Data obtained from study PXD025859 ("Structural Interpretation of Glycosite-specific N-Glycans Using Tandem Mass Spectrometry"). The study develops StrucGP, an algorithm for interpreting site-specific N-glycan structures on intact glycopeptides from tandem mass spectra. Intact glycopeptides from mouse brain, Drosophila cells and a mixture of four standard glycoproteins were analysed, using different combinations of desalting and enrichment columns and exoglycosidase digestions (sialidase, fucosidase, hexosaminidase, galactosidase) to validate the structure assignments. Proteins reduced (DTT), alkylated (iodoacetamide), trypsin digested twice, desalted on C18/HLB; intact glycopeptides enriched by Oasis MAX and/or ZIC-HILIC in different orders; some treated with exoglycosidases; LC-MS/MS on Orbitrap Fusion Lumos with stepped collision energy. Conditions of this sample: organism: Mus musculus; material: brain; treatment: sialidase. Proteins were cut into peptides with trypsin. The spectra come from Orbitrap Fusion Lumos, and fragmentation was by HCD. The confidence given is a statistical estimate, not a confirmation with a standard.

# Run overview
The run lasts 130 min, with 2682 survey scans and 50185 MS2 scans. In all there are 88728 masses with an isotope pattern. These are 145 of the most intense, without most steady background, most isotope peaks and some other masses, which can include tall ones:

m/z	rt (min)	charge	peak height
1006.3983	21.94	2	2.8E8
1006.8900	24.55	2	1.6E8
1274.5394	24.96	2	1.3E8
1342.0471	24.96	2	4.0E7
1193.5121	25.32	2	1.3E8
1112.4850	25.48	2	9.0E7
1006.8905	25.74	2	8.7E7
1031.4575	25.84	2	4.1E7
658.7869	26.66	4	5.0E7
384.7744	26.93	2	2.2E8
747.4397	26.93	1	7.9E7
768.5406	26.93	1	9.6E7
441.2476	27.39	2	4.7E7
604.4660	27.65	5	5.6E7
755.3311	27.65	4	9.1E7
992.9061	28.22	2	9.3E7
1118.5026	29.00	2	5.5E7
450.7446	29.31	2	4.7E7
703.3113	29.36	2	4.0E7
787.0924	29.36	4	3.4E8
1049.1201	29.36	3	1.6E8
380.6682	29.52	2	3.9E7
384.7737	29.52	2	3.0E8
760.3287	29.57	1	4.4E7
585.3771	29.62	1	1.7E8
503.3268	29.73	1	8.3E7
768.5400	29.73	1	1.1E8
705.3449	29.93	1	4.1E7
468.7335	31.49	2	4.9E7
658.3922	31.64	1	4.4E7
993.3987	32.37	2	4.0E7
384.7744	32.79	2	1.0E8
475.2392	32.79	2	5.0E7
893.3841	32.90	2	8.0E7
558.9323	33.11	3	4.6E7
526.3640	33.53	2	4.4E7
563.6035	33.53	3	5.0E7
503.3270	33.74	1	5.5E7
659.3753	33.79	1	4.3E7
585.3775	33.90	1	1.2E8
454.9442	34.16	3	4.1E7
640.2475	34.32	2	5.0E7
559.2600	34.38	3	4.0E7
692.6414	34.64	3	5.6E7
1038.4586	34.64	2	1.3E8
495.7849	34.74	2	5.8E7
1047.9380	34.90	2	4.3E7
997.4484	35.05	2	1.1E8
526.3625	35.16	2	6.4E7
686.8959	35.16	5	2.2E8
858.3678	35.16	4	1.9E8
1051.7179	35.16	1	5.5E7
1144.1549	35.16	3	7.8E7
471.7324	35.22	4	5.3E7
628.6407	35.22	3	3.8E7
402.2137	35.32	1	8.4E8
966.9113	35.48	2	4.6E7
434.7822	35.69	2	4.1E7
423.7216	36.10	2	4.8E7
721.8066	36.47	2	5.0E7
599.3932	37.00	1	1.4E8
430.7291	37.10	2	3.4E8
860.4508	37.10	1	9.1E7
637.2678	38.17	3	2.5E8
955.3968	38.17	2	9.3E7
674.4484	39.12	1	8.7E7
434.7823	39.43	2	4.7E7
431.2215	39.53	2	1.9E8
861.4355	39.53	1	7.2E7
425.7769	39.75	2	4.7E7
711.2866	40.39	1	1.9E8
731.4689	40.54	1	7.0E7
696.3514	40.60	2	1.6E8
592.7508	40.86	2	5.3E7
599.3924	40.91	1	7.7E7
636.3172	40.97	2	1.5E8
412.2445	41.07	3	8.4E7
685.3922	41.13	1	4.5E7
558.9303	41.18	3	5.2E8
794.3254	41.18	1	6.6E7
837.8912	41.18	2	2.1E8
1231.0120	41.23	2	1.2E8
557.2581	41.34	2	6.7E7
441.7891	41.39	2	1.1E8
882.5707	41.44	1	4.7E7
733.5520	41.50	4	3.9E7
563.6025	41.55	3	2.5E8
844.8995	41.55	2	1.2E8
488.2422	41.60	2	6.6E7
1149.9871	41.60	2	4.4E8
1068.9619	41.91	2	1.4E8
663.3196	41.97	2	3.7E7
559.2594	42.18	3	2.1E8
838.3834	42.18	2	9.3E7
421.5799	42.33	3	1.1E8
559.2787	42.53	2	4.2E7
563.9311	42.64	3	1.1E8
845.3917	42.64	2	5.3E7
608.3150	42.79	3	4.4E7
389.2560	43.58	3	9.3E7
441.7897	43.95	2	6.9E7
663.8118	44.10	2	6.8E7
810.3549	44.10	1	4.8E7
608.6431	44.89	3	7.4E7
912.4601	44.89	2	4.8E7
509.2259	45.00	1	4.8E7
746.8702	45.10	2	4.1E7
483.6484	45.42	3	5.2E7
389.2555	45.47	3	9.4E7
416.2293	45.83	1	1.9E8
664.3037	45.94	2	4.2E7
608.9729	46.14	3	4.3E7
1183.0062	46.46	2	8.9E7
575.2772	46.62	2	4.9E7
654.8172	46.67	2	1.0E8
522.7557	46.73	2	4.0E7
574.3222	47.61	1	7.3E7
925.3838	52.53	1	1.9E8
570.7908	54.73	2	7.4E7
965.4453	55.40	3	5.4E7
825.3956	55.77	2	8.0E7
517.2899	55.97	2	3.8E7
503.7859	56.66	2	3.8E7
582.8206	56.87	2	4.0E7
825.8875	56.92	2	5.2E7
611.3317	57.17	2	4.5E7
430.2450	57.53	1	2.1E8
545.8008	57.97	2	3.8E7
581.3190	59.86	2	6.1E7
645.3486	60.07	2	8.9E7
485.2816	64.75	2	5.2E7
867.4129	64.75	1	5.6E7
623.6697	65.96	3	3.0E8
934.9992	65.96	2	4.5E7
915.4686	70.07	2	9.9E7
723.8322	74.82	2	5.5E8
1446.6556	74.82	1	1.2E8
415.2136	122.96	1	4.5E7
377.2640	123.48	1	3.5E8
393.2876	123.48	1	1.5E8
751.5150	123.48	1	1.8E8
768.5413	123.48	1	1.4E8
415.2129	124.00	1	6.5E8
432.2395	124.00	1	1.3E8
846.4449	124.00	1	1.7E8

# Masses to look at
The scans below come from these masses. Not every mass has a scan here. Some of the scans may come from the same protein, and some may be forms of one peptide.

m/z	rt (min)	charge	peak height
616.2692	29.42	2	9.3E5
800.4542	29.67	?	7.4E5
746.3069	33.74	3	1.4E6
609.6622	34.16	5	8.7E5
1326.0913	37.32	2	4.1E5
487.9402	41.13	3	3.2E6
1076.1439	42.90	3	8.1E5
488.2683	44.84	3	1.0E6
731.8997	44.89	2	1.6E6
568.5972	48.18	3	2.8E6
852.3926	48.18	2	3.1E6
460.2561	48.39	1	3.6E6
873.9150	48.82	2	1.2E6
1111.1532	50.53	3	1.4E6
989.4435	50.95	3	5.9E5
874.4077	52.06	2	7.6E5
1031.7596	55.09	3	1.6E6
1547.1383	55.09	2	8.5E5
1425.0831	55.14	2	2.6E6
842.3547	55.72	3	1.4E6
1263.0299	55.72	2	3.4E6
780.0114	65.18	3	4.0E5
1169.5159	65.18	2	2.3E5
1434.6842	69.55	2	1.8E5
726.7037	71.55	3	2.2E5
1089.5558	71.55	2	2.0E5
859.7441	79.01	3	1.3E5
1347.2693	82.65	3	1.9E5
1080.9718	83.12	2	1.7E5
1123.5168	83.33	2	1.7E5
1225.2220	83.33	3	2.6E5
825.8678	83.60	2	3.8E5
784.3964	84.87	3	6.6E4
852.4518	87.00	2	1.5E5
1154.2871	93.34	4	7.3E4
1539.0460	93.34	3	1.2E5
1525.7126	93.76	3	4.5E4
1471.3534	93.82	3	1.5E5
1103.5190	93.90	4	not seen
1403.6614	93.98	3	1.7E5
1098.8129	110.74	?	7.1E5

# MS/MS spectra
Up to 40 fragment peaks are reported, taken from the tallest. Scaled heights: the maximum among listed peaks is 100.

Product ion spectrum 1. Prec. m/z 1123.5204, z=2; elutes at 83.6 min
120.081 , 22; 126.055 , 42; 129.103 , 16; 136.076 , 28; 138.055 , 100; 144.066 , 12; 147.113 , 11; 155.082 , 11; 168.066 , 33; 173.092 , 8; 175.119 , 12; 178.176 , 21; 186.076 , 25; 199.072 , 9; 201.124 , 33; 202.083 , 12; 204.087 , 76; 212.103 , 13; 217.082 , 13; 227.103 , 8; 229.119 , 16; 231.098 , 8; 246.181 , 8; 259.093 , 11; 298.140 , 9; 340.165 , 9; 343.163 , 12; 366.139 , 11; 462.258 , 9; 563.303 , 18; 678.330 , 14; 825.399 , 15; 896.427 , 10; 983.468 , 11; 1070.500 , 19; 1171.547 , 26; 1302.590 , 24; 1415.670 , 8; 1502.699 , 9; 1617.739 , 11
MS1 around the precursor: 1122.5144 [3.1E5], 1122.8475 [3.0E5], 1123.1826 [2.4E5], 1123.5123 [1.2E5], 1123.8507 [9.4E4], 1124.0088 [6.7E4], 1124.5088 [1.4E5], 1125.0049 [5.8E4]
Peptide call: DLNSQADSLMTSSAFDTSQ(+0.98)VK [confident, 98%]
Source protein: Spectrin alpha chain, non-erythrocytic 1 (Sptan1, P16546)
What each peak is:
- 120.08: immonium F
- 129.10: y1-H2O
- 147.11: y1
- 201.12: a2
- 229.12: b2
- 246.18: y2
- 343.16: b3
- 462.26: y4
- 563.30: y5
- 678.33: y6
- 825.40: y7
- 983.47: y9
- 1070.50: y10
- 1171.55: y11
- 1302.59: y12
- 1415.67: y13
- 1502.70: y14
- 1617.74: y15

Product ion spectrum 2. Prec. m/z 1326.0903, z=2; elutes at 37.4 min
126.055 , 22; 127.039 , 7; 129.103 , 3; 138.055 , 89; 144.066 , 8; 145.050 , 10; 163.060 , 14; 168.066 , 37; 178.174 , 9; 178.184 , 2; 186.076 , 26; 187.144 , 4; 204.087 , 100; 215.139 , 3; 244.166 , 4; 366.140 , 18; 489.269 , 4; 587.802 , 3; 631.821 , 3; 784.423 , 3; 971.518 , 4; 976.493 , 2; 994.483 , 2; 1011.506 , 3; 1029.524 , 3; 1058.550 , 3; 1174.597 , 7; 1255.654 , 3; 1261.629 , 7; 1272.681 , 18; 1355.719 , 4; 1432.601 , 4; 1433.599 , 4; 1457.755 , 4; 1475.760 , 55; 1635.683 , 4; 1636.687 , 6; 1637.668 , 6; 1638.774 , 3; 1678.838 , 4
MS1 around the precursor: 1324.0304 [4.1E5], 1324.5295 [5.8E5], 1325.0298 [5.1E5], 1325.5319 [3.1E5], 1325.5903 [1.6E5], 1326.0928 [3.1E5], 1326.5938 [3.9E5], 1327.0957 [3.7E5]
Peptide call: TLSPTGN(+1378.48)ISSAPK [fairly confident, 90%]
Source protein: SUN domain-containing protein 1 (Sun1, Q9D666)
What each peak is:
- 129.10: y1-H2O
- 138.06: HexNAc fragment
- 144.07: HexNAc fragment
- 168.07: HexNAc-2H2O
- 186.08: HexNAc-H2O
- 187.14: a2
- 204.09: HexNAc
- 215.14: b2
- 244.17: y2
- 366.14: HexHexNAc
- 489.27: y5
- 784.42: b8
- 971.52: y10
- 1011.51: b11-H2O
- 1029.52: b11
- 1058.55: y11
- 1272.68: Y0
- 1475.76: Y1
- 1678.84: Y2

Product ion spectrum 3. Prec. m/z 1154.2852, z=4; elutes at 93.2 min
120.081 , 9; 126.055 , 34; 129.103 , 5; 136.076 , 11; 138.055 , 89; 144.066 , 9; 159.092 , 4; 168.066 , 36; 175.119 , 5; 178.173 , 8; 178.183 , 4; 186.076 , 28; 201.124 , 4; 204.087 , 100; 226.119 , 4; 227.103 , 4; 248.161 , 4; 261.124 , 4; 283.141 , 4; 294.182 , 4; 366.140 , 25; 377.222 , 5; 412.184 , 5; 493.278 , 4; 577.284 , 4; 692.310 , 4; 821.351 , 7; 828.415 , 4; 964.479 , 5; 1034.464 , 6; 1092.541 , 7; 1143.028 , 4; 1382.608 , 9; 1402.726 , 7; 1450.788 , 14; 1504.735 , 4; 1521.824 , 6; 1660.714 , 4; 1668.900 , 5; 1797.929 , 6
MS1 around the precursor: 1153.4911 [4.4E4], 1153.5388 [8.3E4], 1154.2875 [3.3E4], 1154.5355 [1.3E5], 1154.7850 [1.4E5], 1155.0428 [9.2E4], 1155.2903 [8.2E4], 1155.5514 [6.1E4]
Peptide call: none found

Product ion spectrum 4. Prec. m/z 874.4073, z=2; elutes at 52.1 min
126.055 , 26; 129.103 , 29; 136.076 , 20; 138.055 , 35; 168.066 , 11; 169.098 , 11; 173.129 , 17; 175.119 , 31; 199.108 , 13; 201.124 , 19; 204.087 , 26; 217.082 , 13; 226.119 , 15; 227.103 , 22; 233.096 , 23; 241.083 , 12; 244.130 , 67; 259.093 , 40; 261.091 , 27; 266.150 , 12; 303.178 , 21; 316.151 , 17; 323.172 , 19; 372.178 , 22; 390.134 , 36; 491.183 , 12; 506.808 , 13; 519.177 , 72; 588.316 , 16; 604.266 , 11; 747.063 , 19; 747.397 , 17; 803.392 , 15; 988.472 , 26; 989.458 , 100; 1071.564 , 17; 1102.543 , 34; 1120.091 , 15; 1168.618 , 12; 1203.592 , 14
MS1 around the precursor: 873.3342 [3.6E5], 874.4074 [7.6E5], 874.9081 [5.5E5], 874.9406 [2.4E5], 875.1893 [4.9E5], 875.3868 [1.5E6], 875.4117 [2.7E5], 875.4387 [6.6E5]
Peptide call: LSDDNTIGQ(+0.98)EEIQ(+0.98)QR [fairly confident, 90%]; LSDDNTIGQ(+0.98)EEIQQ(+0.98)R [doubtful, 5%]
Source protein: Spectrin alpha chain, non-erythrocytic 1 (Sptan1, P16546)
What each peak is (best match):
- 173.13: a2
- 175.12: y1
- 201.12: b2
- 303.18: y2
- 316.15: b3
- 372.18: internal EEI
- 803.39: y6
- 989.46: y8
- 1102.54: y9
- 1203.59: y10

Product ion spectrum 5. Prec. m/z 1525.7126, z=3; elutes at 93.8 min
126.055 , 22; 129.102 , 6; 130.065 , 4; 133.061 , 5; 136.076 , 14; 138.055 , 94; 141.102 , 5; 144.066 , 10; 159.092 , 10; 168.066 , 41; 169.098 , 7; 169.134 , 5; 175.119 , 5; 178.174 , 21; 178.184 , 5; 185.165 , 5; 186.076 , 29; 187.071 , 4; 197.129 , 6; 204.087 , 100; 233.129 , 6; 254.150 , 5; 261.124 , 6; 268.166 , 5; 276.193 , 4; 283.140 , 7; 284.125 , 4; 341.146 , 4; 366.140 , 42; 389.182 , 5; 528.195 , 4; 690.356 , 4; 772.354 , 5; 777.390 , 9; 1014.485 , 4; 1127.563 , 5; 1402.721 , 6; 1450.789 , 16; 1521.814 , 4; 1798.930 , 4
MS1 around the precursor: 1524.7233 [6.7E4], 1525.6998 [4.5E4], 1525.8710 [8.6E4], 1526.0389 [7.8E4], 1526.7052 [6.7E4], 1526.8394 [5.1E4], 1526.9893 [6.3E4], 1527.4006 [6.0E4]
Peptide call: unidentified

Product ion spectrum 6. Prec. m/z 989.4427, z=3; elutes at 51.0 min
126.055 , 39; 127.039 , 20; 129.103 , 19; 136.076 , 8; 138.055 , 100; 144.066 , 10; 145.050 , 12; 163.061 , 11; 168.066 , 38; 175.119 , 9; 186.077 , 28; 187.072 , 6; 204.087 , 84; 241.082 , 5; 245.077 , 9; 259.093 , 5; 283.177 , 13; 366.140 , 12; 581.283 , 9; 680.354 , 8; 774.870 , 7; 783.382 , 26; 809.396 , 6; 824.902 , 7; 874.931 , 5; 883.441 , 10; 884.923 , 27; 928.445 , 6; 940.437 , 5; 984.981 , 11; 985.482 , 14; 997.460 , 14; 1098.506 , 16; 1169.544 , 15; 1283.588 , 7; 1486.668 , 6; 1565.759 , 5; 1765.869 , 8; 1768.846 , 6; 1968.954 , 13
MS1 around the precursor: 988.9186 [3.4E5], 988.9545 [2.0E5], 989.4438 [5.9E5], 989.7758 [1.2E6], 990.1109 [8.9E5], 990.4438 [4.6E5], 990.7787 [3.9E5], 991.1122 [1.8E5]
Peptide call: ISPGKNATGMEVGWYR with an N-glycan of about 1200 Da, composition not settled [fairly confident, 90%]
Source protein: Myelin-oligodendrocyte glycoprotein (Mog, Q61885)
What each peak is:
- 136.08: immonium Y
- 138.06: HexNAc fragment
- 144.07: HexNAc fragment
- 168.07: HexNAc-2H2O
- 175.12: y1
- 186.08: HexNAc-H2O
- 204.09: HexNAc
- 283.18: internal PGK
- 366.14: HexHexNAc
- 581.28: y4
- 680.35: y5
- 774.87: y14-NH3(2+)
- 783.38: y14(2+)
- 809.40: y6
- 883.44: Y0(2+)
- 940.44: y7
- 984.98: Y1(2+)
- 985.48: Y1(2+) isotope
- 997.46: y8
- 1098.51: y9
- 1169.54: y10
- 1283.59: y11
- 1565.76: y14
- 1765.87: Y0
- 1968.95: Y1

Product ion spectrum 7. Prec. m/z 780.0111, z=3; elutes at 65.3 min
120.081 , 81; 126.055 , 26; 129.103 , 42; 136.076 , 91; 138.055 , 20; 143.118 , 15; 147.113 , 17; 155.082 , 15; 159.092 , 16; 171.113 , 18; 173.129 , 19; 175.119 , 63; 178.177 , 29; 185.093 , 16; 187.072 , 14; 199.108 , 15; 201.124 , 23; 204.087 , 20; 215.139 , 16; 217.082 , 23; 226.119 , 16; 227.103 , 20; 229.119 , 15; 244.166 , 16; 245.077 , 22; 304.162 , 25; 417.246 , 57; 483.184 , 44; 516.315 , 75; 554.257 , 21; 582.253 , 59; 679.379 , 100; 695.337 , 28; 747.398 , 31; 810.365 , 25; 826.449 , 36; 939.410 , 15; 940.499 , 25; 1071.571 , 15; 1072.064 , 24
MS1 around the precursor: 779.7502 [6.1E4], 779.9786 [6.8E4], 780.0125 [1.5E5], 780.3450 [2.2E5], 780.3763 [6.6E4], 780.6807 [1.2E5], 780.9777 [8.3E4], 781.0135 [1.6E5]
Peptide call: TDEHVIDQ(+0.98)GDDGDNFYVIER [fairly confident, 95%]
Source protein: cAMP-dependent protein kinase type II-alpha regulatory subunit (Prkar2a, P12367)
What each peak is:
- 120.08: immonium F
- 136.08: immonium Y
- 175.12: y1
- 187.07: internal Q(+0.98)G
- 201.12: internal ID-CO
- 217.08: b2
- 229.12: internal ID
- 245.08: internal DE
- 304.16: y2
- 417.25: y3
- 483.18: b4
- 516.32: y4
- 554.26: a5
- 582.25: b5
- 679.38: y5
- 695.34: b6
- 810.37: b7
- 826.45: y6
- 939.41: b8
- 940.50: y7

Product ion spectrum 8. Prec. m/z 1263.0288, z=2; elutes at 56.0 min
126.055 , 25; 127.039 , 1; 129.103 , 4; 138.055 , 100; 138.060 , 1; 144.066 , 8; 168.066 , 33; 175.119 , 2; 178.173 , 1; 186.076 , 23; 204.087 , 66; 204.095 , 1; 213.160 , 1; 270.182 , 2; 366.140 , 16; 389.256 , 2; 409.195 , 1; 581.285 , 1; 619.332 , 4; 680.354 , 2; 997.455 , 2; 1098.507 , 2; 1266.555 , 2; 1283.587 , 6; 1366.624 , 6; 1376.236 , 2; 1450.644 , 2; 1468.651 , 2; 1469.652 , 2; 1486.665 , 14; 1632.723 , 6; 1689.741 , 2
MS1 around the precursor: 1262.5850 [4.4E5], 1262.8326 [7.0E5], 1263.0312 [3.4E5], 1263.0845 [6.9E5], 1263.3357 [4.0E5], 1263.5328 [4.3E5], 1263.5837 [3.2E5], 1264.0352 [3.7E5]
Peptide call: N(+1241.45)ATGMEVGWYR [fairly confident, 90%]
Source protein: Myelin-oligodendrocyte glycoprotein (Mog, Q61885)
What each peak is:
- 138.06: HexNAc fragment
- 144.07: HexNAc fragment
- 168.07: HexNAc-2H2O
- 175.12: y1
- 186.08: HexNAc-H2O
- 204.09: HexNAc
- 366.14: HexHexNAc
- 581.29: y4
- 680.35: y5
- 997.46: y8
- 1098.51: y9
- 1283.59: Y0
- 1486.67: Y1
- 1632.72: Y1+Fuc
- 1689.74: Y2

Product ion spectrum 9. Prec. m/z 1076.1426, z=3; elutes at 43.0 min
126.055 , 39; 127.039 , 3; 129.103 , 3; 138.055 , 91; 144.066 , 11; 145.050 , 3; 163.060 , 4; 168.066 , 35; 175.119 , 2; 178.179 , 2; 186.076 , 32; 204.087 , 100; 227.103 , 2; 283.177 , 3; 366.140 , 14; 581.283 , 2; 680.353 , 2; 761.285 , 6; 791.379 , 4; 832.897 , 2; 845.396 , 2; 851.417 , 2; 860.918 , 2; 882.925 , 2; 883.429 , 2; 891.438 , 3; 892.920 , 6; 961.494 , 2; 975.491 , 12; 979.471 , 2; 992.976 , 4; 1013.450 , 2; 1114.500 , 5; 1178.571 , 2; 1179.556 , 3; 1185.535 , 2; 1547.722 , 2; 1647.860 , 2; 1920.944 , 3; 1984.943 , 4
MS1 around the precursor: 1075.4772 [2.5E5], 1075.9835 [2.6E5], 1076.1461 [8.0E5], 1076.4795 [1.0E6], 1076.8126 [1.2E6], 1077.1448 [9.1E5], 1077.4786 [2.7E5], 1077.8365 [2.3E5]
Peptide call: ISPGKN(+1444.53)ATGM(+15.99)EVGWYR [fairly confident, 90%]
Source protein: Myelin-oligodendrocyte glycoprotein (Mog, Q61885)
What each peak is:
- 138.06: HexNAc fragment
- 144.07: HexNAc fragment
- 168.07: HexNAc-2H2O
- 175.12: y1
- 186.08: HexNAc-H2O
- 204.09: HexNAc
- 283.18: internal PGK
- 366.14: HexHexNAc
- 581.28: y4
- 680.35: y5
- 791.38: y14(2+)
- 891.44: Y0(2+)
- 992.98: Y1(2+)
- 1013.45: y8
- 1114.50: y9
- 1185.54: y10
- 1984.94: Y1

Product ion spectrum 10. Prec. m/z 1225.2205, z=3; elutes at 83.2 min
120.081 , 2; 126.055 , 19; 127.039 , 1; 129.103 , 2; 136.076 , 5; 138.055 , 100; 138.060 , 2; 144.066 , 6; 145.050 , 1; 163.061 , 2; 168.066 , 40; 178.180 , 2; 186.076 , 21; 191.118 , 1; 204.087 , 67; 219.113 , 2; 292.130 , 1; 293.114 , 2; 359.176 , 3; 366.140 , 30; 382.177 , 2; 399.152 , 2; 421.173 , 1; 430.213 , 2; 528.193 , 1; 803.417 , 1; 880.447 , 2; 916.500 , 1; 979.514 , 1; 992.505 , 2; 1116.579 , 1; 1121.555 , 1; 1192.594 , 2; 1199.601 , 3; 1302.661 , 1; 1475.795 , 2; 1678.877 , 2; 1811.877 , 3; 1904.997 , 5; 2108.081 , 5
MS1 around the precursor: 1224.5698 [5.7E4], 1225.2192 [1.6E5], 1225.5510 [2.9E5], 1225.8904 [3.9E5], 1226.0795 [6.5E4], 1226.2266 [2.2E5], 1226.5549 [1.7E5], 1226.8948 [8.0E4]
Peptide call: LMNAPLYLAEWQNITK plus an N-glycan near 1769 Da; its composition is open [fairly confident, 90%]
Source protein: Amino acid transporter heavy chain SLC3A2 (Slc3a2, P10852)
What each peak is:
- 129.10: y1-H2O
- 136.08: immonium Y
- 138.06: HexNAc fragment
- 144.07: HexNAc fragment
- 168.07: HexNAc-2H2O
- 186.08: HexNAc-H2O
- 204.09: HexNAc
- 359.18: b3
- 366.14: HexHexNAc
- 430.21: b4
- 528.19: Hex2HexNAc
- 803.42: b7
- 916.50: b8
- 1116.58: b10
- 1302.66: b11
- 1475.80: y12
- 1905.00: Y0
- 2108.08: Y1

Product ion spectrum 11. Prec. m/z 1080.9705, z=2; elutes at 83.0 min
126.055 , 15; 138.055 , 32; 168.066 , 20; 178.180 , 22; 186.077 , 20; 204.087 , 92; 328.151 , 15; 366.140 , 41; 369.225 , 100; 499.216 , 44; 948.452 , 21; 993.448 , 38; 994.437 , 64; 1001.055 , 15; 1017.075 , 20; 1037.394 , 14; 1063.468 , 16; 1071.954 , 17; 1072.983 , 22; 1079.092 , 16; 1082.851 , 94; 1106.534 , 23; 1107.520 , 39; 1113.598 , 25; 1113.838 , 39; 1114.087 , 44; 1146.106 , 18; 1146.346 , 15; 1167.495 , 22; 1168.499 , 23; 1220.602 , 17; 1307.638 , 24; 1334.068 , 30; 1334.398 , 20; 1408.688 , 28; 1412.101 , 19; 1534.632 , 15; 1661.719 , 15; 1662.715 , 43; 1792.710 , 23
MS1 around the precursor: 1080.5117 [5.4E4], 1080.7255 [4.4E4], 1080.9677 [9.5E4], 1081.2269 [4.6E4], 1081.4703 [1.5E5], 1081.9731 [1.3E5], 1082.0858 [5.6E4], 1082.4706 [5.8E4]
Peptide call: no confident match

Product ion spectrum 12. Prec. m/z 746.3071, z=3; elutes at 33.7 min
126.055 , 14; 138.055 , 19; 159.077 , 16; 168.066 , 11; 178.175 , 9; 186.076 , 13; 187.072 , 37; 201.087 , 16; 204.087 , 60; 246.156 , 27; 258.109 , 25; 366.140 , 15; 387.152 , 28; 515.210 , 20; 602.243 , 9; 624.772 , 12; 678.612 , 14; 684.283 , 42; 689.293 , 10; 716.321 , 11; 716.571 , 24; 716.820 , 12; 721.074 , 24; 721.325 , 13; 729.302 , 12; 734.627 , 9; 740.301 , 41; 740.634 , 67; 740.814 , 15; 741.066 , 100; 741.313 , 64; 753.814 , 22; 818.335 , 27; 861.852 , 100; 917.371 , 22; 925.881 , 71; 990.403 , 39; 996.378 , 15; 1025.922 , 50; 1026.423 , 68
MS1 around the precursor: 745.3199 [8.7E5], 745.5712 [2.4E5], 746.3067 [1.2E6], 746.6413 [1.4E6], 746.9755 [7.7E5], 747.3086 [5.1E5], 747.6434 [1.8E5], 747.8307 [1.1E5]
Peptide call: GEAEQSEEEGEEEDKAEDAR [leaning, 80%]; GEAEQSEEEADEEDKAEDAR [doubtful, 10%]
Source protein: Microtubule-associated protein 1B (Map1b, P14873), if the peptide is right
What each peak is (best match):
- 159.08: a2
- 187.07: b2
- 201.09: internal EA
- 246.16: y2
- 258.11: b3
- 387.15: b4
- 515.21: b5
- 602.24: b6
- 624.77: y11(2+)
- 684.28: y18(3+)
- 689.29: y12(2+)
- 740.30: precursor-H2O(3+)
- 740.63: precursor-NH3(3+)
- 753.81: y13(2+)
- 818.34: y14(2+)
- 861.85: y15(2+)
- 917.37: y16-NH3(2+)
- 925.88: y16(2+)
- 990.40: y17(2+)
- 996.38: b18(2+)
- 1025.92: y18(2+)
- 1026.42: y18(2+) isotope

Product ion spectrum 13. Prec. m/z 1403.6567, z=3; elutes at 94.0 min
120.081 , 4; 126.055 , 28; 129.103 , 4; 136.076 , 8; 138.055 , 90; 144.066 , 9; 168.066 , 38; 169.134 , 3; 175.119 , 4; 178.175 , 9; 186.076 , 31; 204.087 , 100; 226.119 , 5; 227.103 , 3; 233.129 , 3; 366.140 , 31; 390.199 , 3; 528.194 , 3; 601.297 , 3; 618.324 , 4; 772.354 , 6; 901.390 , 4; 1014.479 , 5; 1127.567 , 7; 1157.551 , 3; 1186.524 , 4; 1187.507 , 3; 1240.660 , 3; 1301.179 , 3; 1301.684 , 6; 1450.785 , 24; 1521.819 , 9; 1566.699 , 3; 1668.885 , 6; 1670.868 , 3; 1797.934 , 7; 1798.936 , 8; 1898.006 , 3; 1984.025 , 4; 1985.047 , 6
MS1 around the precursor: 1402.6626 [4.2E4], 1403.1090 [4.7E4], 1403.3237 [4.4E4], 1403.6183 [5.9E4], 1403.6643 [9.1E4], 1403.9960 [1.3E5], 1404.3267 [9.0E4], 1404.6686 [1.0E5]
Peptide call: no peptide assigned

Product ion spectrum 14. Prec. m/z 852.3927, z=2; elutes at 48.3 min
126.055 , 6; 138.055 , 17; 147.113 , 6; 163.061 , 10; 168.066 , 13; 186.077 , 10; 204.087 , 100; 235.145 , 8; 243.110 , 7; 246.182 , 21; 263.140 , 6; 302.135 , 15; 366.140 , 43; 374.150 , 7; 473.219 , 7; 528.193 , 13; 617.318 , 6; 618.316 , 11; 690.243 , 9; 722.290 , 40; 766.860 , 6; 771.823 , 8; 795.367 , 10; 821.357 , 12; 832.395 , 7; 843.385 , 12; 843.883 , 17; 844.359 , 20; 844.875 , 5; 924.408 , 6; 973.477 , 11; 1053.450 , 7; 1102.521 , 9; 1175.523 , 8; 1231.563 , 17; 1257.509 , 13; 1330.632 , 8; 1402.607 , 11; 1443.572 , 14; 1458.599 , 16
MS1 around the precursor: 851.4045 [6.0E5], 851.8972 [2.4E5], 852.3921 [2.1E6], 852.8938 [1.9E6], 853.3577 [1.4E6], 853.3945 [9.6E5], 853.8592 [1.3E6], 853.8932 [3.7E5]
Peptide call: GNAMVEEGHFAAEDVK [confident, 99%]
Source protein: Spectrin alpha chain, non-erythrocytic 1 (Sptan1, P16546)
What each peak is:
- 147.11: y1
- 243.11: b3
- 246.18: y2
- 374.15: b4
- 473.22: b5
- 766.86: y14(2+)
- 843.39: precursor-H2O(2+)
- 843.88: precursor-NH3(2+)
- 973.48: y9
- 1102.52: y10
- 1231.56: y11
- 1330.63: y12
- 1458.60: b14

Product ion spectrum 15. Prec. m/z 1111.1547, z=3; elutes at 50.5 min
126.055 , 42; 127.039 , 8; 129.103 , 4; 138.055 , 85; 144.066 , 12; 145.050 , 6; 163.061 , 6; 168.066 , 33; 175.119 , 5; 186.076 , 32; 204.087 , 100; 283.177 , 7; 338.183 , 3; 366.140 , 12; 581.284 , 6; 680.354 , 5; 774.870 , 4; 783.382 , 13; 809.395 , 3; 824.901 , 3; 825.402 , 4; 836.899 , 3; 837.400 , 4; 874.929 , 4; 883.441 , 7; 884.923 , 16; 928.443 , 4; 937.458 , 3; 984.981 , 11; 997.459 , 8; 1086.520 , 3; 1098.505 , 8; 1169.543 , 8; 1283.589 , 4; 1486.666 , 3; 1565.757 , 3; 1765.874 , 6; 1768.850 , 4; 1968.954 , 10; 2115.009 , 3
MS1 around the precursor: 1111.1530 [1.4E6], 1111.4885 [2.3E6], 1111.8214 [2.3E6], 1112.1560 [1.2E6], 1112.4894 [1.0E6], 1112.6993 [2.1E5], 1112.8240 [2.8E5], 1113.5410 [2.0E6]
Peptide call: ISPGKN(+1565.56)ATGMEVGWYR [fairly confident, 90%]
Source protein: Myelin-oligodendrocyte glycoprotein (Mog, Q61885)
What each peak is:
- 138.06: HexNAc fragment
- 144.07: HexNAc fragment
- 168.07: HexNAc-2H2O
- 175.12: y1
- 186.08: HexNAc-H2O
- 204.09: HexNAc
- 283.18: internal PGK
- 338.18: y2
- 366.14: HexHexNAc
- 581.28: y4
- 680.35: y5
- 774.87: y14-NH3(2+)
- 783.38: y14(2+)
- 809.40: y6
- 883.44: Y0(2+)
- 984.98: Y1(2+)
- 997.46: y8
- 1086.52: b11
- 1098.51: y9
- 1169.54: y10
- 1283.59: y11
- 1565.76: y14
- 1765.87: Y0
- 1968.95: Y1
- 2115.01: Y1+Fuc

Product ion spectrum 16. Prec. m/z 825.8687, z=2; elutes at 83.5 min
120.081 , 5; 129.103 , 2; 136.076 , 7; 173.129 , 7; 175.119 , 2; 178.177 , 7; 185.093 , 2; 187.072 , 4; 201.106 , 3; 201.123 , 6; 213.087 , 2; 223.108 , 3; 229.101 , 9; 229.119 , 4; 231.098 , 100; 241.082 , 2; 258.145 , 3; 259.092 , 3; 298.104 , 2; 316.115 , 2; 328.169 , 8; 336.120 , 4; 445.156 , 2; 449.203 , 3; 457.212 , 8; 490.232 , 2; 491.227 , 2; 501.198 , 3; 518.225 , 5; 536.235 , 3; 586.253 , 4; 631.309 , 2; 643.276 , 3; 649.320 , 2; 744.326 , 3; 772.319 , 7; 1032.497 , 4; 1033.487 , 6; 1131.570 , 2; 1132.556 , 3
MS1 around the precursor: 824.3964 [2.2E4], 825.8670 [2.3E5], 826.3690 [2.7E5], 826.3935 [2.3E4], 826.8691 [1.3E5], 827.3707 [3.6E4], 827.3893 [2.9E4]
Peptide call: SLGYDLPMVEEGEPD [fairly confident, 85%]
Source protein: Spectrin alpha chain, non-erythrocytic 1 (Sptan1, P16546)
What each peak is:
- 136.08: immonium Y
- 173.13: a2
- 187.07: internal EG
- 201.11: internal PM-CO
- 201.12: b2
- 213.09: y2-H2O
- 229.10: internal PM
- 229.12: internal DL
- 231.10: y2
- 241.08: internal EE-H2O
- 258.15: b3
- 259.09: internal EE
- 298.10: internal EEG-H2O
- 316.12: internal EEG
- 328.17: internal PMV
- 336.12: internal GYD
- 445.16: internal EEGE
- 449.20: internal LGYD
- 457.21: internal DLPM
- 518.23: b5-H2O
- 536.24: b5
- 586.25: internal PMVEE
- 631.31: b6-H2O
- 643.28: internal PMVEEG
- 649.32: b6

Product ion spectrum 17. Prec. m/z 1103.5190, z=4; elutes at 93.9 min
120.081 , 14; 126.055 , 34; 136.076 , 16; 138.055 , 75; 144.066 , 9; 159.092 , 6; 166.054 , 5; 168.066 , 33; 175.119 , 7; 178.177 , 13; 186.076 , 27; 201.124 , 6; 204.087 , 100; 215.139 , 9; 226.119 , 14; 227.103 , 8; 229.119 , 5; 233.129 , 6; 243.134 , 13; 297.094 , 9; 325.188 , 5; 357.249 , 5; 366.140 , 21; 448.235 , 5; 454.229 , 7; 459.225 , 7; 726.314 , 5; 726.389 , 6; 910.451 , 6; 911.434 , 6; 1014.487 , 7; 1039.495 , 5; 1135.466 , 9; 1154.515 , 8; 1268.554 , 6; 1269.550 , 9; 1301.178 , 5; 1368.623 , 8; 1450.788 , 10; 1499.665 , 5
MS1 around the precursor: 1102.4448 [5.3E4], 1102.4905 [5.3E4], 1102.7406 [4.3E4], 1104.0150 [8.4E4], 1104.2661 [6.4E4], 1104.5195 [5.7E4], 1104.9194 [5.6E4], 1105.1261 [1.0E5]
Peptide call: no reliable match

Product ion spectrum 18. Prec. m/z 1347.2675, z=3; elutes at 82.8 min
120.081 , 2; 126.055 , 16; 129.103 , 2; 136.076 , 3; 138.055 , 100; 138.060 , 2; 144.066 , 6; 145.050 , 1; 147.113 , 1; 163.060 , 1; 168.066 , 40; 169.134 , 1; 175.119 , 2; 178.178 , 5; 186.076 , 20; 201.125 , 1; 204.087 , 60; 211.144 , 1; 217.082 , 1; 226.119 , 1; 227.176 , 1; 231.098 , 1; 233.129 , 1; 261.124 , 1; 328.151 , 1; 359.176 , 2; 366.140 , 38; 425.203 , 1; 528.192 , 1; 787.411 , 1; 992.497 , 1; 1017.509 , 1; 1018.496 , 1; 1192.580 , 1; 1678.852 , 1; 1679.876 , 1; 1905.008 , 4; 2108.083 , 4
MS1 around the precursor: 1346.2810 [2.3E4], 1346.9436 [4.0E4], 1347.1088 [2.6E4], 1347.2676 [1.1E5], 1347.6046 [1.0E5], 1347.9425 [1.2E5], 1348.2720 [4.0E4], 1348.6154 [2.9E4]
Peptide call: none found

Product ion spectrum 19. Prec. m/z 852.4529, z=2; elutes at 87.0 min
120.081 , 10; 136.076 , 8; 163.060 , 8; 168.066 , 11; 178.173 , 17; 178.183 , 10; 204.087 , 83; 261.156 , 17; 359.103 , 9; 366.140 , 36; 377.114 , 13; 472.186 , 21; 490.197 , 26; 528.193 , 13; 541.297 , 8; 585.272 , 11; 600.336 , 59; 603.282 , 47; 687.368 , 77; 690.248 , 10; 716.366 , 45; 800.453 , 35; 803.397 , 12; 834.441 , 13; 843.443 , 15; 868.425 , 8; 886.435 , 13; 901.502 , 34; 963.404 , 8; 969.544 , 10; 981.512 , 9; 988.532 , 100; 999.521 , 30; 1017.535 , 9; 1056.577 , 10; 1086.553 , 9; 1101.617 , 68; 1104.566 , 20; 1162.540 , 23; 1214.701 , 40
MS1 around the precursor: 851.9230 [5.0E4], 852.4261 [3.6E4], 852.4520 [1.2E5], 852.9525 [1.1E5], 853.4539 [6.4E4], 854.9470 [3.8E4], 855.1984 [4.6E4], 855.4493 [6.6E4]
Peptide call: N(+0.98)C(+57.02)TLLLSTLSPELGGK [confident, 99%]
Source protein: Myelin-associated glycoprotein (Mag, P20917)
What each peak is:
- 261.16: y3
- 359.10: b3-H2O
- 377.11: b3
- 472.19: b4-H2O
- 490.20: b4
- 585.27: b5-H2O
- 600.34: y6
- 603.28: b5
- 687.37: y7
- 716.37: b6
- 800.45: y8
- 803.40: b7
- 843.44: precursor-H2O(2+)
- 886.44: b8-H2O
- 901.50: y9
- 988.53: y10
- 999.52: b9-H2O
- 1017.54: b9
- 1086.55: b10-H2O
- 1101.62: y11
- 1104.57: b10
- 1214.70: y12

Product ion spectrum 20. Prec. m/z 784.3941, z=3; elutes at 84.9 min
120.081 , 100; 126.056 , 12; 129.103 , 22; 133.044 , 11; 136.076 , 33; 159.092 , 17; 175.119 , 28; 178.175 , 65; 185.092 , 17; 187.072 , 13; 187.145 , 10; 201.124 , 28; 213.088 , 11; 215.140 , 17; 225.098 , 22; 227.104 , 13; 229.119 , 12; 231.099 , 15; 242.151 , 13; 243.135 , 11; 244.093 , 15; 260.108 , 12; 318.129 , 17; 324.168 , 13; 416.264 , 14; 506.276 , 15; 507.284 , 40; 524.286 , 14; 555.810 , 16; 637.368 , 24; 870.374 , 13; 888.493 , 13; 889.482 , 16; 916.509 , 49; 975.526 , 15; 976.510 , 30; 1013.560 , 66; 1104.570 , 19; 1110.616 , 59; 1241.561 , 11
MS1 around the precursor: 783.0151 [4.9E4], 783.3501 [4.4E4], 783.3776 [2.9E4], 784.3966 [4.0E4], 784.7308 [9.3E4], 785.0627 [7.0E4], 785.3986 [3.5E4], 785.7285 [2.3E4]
Peptide call: SHVSLLC(+57.02)GADSNPPPLLTWMR [fairly confident, 90%]
Source protein: Myelin-associated glycoprotein (Mag, P20917)
What each peak is:
- 133.04: immonium C(cam)
- 159.09: immonium W
- 175.12: y1
- 225.10: b2
- 244.09: internal GAD
- 324.17: b3
- 506.28: b5-H2O
- 507.28: y8(2+)
- 524.29: b5
- 555.81: y9(2+)
- 637.37: b6
- 916.51: y7
- 1013.56: y8
- 1110.62: y9
- 1241.56: b12

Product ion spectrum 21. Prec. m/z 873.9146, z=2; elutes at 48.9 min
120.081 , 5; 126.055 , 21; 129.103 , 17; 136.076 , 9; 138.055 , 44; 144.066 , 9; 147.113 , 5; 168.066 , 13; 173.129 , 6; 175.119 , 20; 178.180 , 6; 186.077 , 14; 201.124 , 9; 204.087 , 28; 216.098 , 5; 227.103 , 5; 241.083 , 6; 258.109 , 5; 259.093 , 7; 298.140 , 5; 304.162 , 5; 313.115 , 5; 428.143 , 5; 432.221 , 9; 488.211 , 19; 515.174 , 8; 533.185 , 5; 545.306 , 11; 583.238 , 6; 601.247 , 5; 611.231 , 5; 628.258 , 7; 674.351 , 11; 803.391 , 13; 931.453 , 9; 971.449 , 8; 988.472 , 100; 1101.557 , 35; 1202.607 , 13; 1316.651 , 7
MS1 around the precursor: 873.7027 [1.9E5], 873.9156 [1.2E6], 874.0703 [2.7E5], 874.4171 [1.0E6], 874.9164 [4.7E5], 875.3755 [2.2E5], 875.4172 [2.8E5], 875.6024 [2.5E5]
Relative to scan 4, the neutral mass is about 0.99 Da lighter. The peaks in common include that scan's b2, y1 and y6. Shifted by that mass: scan 4's y8 to 988.47, y9 to 1101.56, y10 to 1202.61.
Peptide call: LSDDNTIGQEEIQQ(+0.98)R [fairly confident, 95%]
Source protein: Spectrin alpha chain, non-erythrocytic 1 (Sptan1, P16546)
What each peak is:
- 173.13: a2
- 175.12: y1
- 201.12: b2
- 216.10: internal NT
- 241.08: internal EE-H2O
- 258.11: internal QE
- 259.09: internal EE
- 298.14: b3-H2O
- 304.16: y2
- 432.22: y3
- 545.31: y4
- 628.26: b6-H2O
- 674.35: y5
- 803.39: y6
- 931.45: y7
- 971.45: y8-NH3
- 988.47: y8
- 1101.56: y9
- 1202.61: y10
- 1316.65: y11

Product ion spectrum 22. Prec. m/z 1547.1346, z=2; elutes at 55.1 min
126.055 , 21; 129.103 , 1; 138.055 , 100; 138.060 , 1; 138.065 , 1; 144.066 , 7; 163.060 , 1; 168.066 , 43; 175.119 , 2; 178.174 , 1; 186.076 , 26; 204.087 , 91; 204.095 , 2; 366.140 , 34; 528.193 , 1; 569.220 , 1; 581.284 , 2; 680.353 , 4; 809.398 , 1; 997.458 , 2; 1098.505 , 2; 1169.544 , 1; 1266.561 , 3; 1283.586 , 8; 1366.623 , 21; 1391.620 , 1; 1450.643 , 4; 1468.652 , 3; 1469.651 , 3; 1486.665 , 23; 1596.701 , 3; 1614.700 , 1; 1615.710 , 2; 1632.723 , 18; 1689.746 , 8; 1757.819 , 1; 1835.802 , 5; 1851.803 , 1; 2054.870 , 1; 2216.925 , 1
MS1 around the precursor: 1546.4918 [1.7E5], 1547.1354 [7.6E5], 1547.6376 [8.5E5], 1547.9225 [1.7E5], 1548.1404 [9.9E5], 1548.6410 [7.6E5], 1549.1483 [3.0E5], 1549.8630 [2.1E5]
Peptide call: N(+1809.67)ATGMEVGWYR [fairly confident, 90%]
Source protein: Myelin-oligodendrocyte glycoprotein (Mog, Q61885)
What each peak is:
- 138.06: HexNAc fragment
- 144.07: HexNAc fragment
- 168.07: HexNAc-2H2O
- 175.12: y1
- 186.08: HexNAc-H2O
- 204.09: HexNAc
- 366.14: HexHexNAc
- 528.19: Hex2HexNAc
- 581.28: y4
- 680.35: y5
- 809.40: y6
- 997.46: y8
- 1098.51: y9
- 1169.54: y10
- 1283.59: Y0
- 1486.67: Y1
- 1632.72: Y1+Fuc
- 1689.75: Y2
- 1835.80: Y2+Fuc
- 1851.80: Y3

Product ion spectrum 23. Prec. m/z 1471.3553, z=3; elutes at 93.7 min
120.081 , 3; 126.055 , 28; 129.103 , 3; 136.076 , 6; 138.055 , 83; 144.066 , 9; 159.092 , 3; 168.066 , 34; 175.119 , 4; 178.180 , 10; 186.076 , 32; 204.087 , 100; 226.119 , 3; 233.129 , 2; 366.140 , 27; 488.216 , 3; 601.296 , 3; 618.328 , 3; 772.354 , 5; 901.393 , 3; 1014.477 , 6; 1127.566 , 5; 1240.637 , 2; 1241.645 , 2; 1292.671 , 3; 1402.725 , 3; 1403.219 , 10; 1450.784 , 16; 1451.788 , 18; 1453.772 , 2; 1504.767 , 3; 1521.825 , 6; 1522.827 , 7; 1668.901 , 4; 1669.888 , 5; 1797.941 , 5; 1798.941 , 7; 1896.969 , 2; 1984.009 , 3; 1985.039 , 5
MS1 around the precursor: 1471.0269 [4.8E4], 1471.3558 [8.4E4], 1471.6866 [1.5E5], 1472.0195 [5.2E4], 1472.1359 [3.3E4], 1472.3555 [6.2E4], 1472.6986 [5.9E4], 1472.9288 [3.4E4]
Peptide call: unknown

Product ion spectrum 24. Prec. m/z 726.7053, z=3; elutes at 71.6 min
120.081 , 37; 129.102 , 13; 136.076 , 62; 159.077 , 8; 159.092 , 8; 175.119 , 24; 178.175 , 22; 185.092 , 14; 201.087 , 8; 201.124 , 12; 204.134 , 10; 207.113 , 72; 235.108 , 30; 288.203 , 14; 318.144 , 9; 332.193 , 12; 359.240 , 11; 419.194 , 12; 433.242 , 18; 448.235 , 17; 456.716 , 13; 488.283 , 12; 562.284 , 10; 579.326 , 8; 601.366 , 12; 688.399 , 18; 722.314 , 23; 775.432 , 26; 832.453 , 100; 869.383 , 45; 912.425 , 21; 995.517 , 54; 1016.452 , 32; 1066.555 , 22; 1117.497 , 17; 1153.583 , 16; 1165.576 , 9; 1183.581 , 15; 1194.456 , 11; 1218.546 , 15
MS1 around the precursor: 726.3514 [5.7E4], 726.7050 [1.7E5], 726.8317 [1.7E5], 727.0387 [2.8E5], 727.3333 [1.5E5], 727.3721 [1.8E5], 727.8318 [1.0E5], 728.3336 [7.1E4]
Peptide call: KHEALMSDLSAYGSSIQ(+0.98)ALR [confident, 99%]
Source protein: Spectrin alpha chain, non-erythrocytic 1 (Sptan1, P16546)
What each peak is:
- 136.08: immonium Y
- 159.08: internal SA
- 175.12: y1
- 201.09: internal EA
- 201.12: internal LS
- 207.11: internal AY-CO
- 235.11: internal AY
- 288.20: y2
- 359.24: y3
- 448.24: b4-H2O
- 456.72: b8(2+)
- 488.28: y4
- 579.33: b5
- 601.37: y5
- 688.40: y6
- 775.43: y7
- 832.45: y8
- 912.43: b8
- 995.52: y9
- 1066.56: y10
- 1153.58: y11
- 1165.58: b11-H2O
- 1183.58: b11

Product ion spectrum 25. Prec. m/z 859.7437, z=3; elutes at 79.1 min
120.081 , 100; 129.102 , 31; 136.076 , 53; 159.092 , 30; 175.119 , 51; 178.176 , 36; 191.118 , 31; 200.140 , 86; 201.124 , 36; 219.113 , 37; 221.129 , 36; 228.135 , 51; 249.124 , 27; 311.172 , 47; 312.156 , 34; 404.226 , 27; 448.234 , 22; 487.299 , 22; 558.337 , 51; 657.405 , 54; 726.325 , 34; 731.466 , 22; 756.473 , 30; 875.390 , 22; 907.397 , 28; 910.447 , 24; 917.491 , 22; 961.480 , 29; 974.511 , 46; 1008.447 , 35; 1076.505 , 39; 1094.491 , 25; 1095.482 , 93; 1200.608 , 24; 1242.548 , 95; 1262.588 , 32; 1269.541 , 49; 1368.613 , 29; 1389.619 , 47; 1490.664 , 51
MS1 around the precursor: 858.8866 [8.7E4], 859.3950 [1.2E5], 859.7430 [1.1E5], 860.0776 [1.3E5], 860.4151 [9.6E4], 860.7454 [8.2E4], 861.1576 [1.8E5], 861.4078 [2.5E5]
Peptide call: YTEHSTVGLAQQWDQLDQ(+0.98)LGMR [doubtful, 30%]; YTEHSTVGLAQQWDQ(+0.98)LDQLGMR [doubtful, 25%]
Source protein: Spectrin alpha chain, non-erythrocytic 1 (Sptan1, P16546), if the peptide is right
What each peak is (best match):
- 136.08: immonium Y
- 159.09: immonium W
- 175.12: y1
- 875.39: b8
- 961.48: y8
- 1076.51: y9
- 1262.59: y10

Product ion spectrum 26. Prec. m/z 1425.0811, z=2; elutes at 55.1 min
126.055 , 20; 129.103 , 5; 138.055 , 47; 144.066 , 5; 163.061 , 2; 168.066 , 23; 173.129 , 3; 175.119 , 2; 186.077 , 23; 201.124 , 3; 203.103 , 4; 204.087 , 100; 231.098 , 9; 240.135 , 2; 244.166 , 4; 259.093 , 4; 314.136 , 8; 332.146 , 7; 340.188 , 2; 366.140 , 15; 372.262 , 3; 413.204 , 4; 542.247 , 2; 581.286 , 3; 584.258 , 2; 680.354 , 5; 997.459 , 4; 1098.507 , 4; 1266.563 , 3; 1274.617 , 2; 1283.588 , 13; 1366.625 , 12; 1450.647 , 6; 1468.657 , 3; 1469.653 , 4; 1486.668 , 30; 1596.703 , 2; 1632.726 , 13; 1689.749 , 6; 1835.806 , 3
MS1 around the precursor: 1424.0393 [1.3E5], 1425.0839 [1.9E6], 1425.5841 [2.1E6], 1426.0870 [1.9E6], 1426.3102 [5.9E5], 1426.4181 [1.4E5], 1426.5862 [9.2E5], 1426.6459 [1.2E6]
Peptide call: N(+1565.56)ATGMEVGWYR [fairly confident, 90%]
Source protein: Myelin-oligodendrocyte glycoprotein (Mog, Q61885)
What each peak is:
- 138.06: HexNAc fragment
- 144.07: HexNAc fragment
- 168.07: HexNAc-2H2O
- 175.12: y1
- 186.08: HexNAc-H2O
- 204.09: HexNAc
- 366.14: HexHexNAc
- 581.29: y4
- 680.35: y5
- 997.46: y8
- 1098.51: y9
- 1283.59: Y0
- 1486.67: Y1
- 1632.73: Y1+Fuc
- 1689.75: Y2
- 1835.81: Y2+Fuc

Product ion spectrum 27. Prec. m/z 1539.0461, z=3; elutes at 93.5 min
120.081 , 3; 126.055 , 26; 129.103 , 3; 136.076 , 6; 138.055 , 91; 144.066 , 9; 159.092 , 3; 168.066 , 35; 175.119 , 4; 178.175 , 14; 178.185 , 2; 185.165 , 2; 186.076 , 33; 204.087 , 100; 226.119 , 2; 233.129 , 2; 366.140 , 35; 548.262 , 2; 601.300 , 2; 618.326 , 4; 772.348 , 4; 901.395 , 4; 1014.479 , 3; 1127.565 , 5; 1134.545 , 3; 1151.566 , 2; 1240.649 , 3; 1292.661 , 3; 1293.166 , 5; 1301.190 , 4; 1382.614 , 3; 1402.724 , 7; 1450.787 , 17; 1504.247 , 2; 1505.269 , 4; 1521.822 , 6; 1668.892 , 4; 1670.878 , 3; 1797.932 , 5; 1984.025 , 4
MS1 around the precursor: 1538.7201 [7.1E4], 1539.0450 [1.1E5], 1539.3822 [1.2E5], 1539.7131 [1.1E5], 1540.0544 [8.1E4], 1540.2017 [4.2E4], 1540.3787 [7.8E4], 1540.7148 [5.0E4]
Peptide call: ATAFNLSVEFAPIILLESHC(+57.02)AAAR, glycosylated (about 2013 Da of glycan, composition uncertain), taking the precursor as the M+1 isotope peak [fairly confident, 90%]
Source protein: Myelin-associated glycoprotein (Mag, P20917)
What each peak is:
- 120.08: immonium F
- 138.06: HexNAc fragment
- 144.07: HexNAc fragment
- 168.07: HexNAc-2H2O
- 175.12: y1
- 186.08: HexNAc-H2O
- 204.09: HexNAc
- 226.12: b3-H2O
- 366.14: HexHexNAc
- 548.26: y5
- 601.30: b6-NH3
- 618.33: b6
- 772.35: y7
- 901.40: y8
- 1014.48: y9
- 1127.57: y10
- 1134.55: b11-NH3
- 1151.57: b11
- 1240.65: y11
- 1301.19: Y0(2+)
- 1402.72: Y1(2+)
- 1450.79: y13
- 1504.25: Y2(2+)
- 1521.82: y14
- 1668.89: y15
- 1797.93: y16
- 1984.03: y18

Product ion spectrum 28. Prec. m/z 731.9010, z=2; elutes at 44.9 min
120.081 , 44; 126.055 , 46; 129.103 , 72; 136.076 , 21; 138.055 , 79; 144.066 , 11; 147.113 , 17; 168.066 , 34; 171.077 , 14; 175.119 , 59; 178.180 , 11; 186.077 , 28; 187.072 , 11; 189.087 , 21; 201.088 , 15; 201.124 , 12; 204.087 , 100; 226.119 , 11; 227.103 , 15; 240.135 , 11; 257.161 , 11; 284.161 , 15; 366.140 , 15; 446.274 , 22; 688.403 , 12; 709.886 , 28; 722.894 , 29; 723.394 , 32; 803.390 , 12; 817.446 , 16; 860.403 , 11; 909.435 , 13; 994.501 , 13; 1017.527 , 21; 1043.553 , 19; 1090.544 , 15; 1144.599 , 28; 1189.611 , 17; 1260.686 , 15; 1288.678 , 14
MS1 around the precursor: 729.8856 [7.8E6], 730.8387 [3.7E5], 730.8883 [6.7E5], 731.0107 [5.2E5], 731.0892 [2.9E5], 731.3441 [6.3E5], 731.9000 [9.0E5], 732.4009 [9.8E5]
Peptide call: STITSREIQ(+0.98)TAVR [confident, 98%]
Source protein: Histone H2B type 1-C/E/G (H2bc4, Q6ZWY9) (or a close relative)
What each peak is:
- 171.08: b2-H2O
- 175.12: y1
- 189.09: b2
- 257.16: y2-NH3
- 284.16: b3-H2O
- 446.27: y4
- 688.40: y6
- 722.89: precursor-H2O(2+)
- 723.39: precursor-H2O(2+) isotope
- 817.45: y7
- 1017.53: b9
- 1043.55: y9-NH3
- 1144.60: y10-NH3
- 1189.61: b11
- 1260.69: a12
- 1288.68: b12

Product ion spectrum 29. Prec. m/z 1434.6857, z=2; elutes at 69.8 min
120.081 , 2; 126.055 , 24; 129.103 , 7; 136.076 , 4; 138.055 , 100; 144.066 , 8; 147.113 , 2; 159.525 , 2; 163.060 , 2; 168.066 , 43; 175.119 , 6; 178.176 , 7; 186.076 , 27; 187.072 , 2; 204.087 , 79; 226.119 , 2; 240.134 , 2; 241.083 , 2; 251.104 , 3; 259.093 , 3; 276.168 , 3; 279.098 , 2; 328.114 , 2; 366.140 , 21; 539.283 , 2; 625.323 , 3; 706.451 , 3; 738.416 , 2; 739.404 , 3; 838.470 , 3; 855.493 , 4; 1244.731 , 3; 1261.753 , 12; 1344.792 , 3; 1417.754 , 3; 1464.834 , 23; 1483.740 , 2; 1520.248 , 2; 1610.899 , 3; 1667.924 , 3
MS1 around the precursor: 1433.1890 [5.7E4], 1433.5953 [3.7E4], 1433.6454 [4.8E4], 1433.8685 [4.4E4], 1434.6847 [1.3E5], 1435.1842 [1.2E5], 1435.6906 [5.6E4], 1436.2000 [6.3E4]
Peptide call: LGVTNASLVLFK, glycosylated (about 1607 Da of glycan, composition uncertain) [fairly confident, 90%]
Source protein: Limbic system-associated membrane protein (Lsamp, F6SB80)
What each peak is:
- 120.08: immonium F
- 129.10: y1-H2O
- 138.06: HexNAc fragment
- 144.07: HexNAc fragment
- 147.11: y1
- 168.07: HexNAc-2H2O
- 186.08: HexNAc-H2O
- 204.09: HexNAc
- 276.17: y2-H2O
- 366.14: HexHexNAc
- 539.28: b6-NH3
- 625.32: b7-H2O
- 706.45: y6
- 738.42: b8-H2O
- 739.40: b8-NH3
- 838.47: b9-NH3
- 855.49: b9
- 1261.75: Y0
- 1464.83: Y1
- 1610.90: Y1+Fuc
- 1667.92: Y2

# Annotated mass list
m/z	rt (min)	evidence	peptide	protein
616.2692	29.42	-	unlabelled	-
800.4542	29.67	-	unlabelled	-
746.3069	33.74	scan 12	GEAEQSEEEGEEEDKAEDAR (uncertain)	Map1b, if the peptide is right
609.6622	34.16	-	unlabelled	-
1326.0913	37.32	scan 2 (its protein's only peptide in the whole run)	TLSPTGN(+1378.48)ISSAPK	Sun1 (rests on one peptide)
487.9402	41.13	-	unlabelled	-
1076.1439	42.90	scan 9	ISPGKN(+1444.53)ATGM(+15.99)EVGWYR	Mog
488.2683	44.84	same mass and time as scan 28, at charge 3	STITSREIQ(+0.98)TAVR	H2bc4 (or a close relative)
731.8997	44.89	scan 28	STITSREIQ(+0.98)TAVR	H2bc4 (or a close relative)
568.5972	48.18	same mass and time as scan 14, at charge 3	GNAMVEEGHFAAEDVK	Sptan1
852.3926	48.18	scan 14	GNAMVEEGHFAAEDVK	Sptan1
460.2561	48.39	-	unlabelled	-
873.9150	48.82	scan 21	LSDDNTIGQEEIQQ(+0.98)R	Sptan1
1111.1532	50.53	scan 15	ISPGKN(+1565.56)ATGMEVGWYR	Mog
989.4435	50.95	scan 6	ISPGKNATGMEVGWYR plus an N-glycan near 1200 Da; its composition is open	Mog
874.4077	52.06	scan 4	LSDDNTIGQ(+0.98)EEIQ(+0.98)QR (site uncertain)	Sptan1
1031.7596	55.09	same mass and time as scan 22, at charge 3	N(+1809.67)ATGMEVGWYR	Mog
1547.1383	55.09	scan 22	N(+1809.67)ATGMEVGWYR	Mog
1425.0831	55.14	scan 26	N(+1565.56)ATGMEVGWYR	Mog
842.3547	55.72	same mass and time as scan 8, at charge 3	N(+1241.45)ATGMEVGWYR	Mog
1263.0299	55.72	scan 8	N(+1241.45)ATGMEVGWYR	Mog
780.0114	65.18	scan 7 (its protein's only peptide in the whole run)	TDEHVIDQ(+0.98)GDDGDNFYVIER	Prkar2a (rests on one peptide)
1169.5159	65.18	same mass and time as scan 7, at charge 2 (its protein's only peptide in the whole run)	TDEHVIDQ(+0.98)GDDGDNFYVIER	Prkar2a (rests on one peptide)
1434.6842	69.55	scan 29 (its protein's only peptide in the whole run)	LGVTNASLVLFK carrying about 1607 Da of N-glycan of unsettled composition	Lsamp (rests on one peptide)
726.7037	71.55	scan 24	KHEALMSDLSAYGSSIQ(+0.98)ALR	Sptan1
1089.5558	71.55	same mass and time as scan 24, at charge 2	KHEALMSDLSAYGSSIQ(+0.98)ALR	Sptan1
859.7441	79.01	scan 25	YTEHSTVGLAQQWDQLDQ(+0.98)LGMR (only a guess)	Sptan1, if the peptide is right
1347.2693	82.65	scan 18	unlabelled	-
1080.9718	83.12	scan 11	unlabelled	-
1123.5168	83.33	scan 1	DLNSQADSLMTSSAFDTSQ(+0.98)VK	Sptan1
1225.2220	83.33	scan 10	LMNAPLYLAEWQNITK plus an N-glycan near 1769 Da; its composition is open	Slc3a2
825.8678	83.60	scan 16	SLGYDLPMVEEGEPD	Sptan1
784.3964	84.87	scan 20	SHVSLLC(+57.02)GADSNPPPLLTWMR	Mag
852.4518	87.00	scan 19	N(+0.98)C(+57.02)TLLLSTLSPELGGK	Mag
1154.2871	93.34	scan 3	unlabelled	-
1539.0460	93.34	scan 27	ATAFNLSVEFAPIILLESHC(+57.02)AAAR, glycosylated (about 2013 Da of glycan, composition uncertain), taking the precursor as the M+1 isotope peak	Mag
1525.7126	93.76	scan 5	unlabelled	-
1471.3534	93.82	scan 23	unlabelled	-
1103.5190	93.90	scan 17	unlabelled	-
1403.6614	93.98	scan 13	unlabelled	-
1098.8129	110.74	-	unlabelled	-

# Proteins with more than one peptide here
- Scans 1, 4, 14, 16, 21 and 24: 5 peptides of Spectrin alpha chain, non-erythrocytic 1 (Sptan1, P16546). These scans cover residues 847-862, 931-950, 1716-1736, 1830-1844 and 2354-2368 of its 2472 residues. Scan 25 may belong here too.
- Scans 6, 8, 9, 15, 22 and 26: 2 peptides of Myelin-oligodendrocyte glycoprotein (Mog, Q61885). These scans cover residues 54-69 of its 246 residues.
- Scans 19, 20 and 27: 3 peptides of Myelin-associated glycoprotein (Mag, P20917). These scans cover residues 99-114, 255-275 and 402-425 of its 627 residues.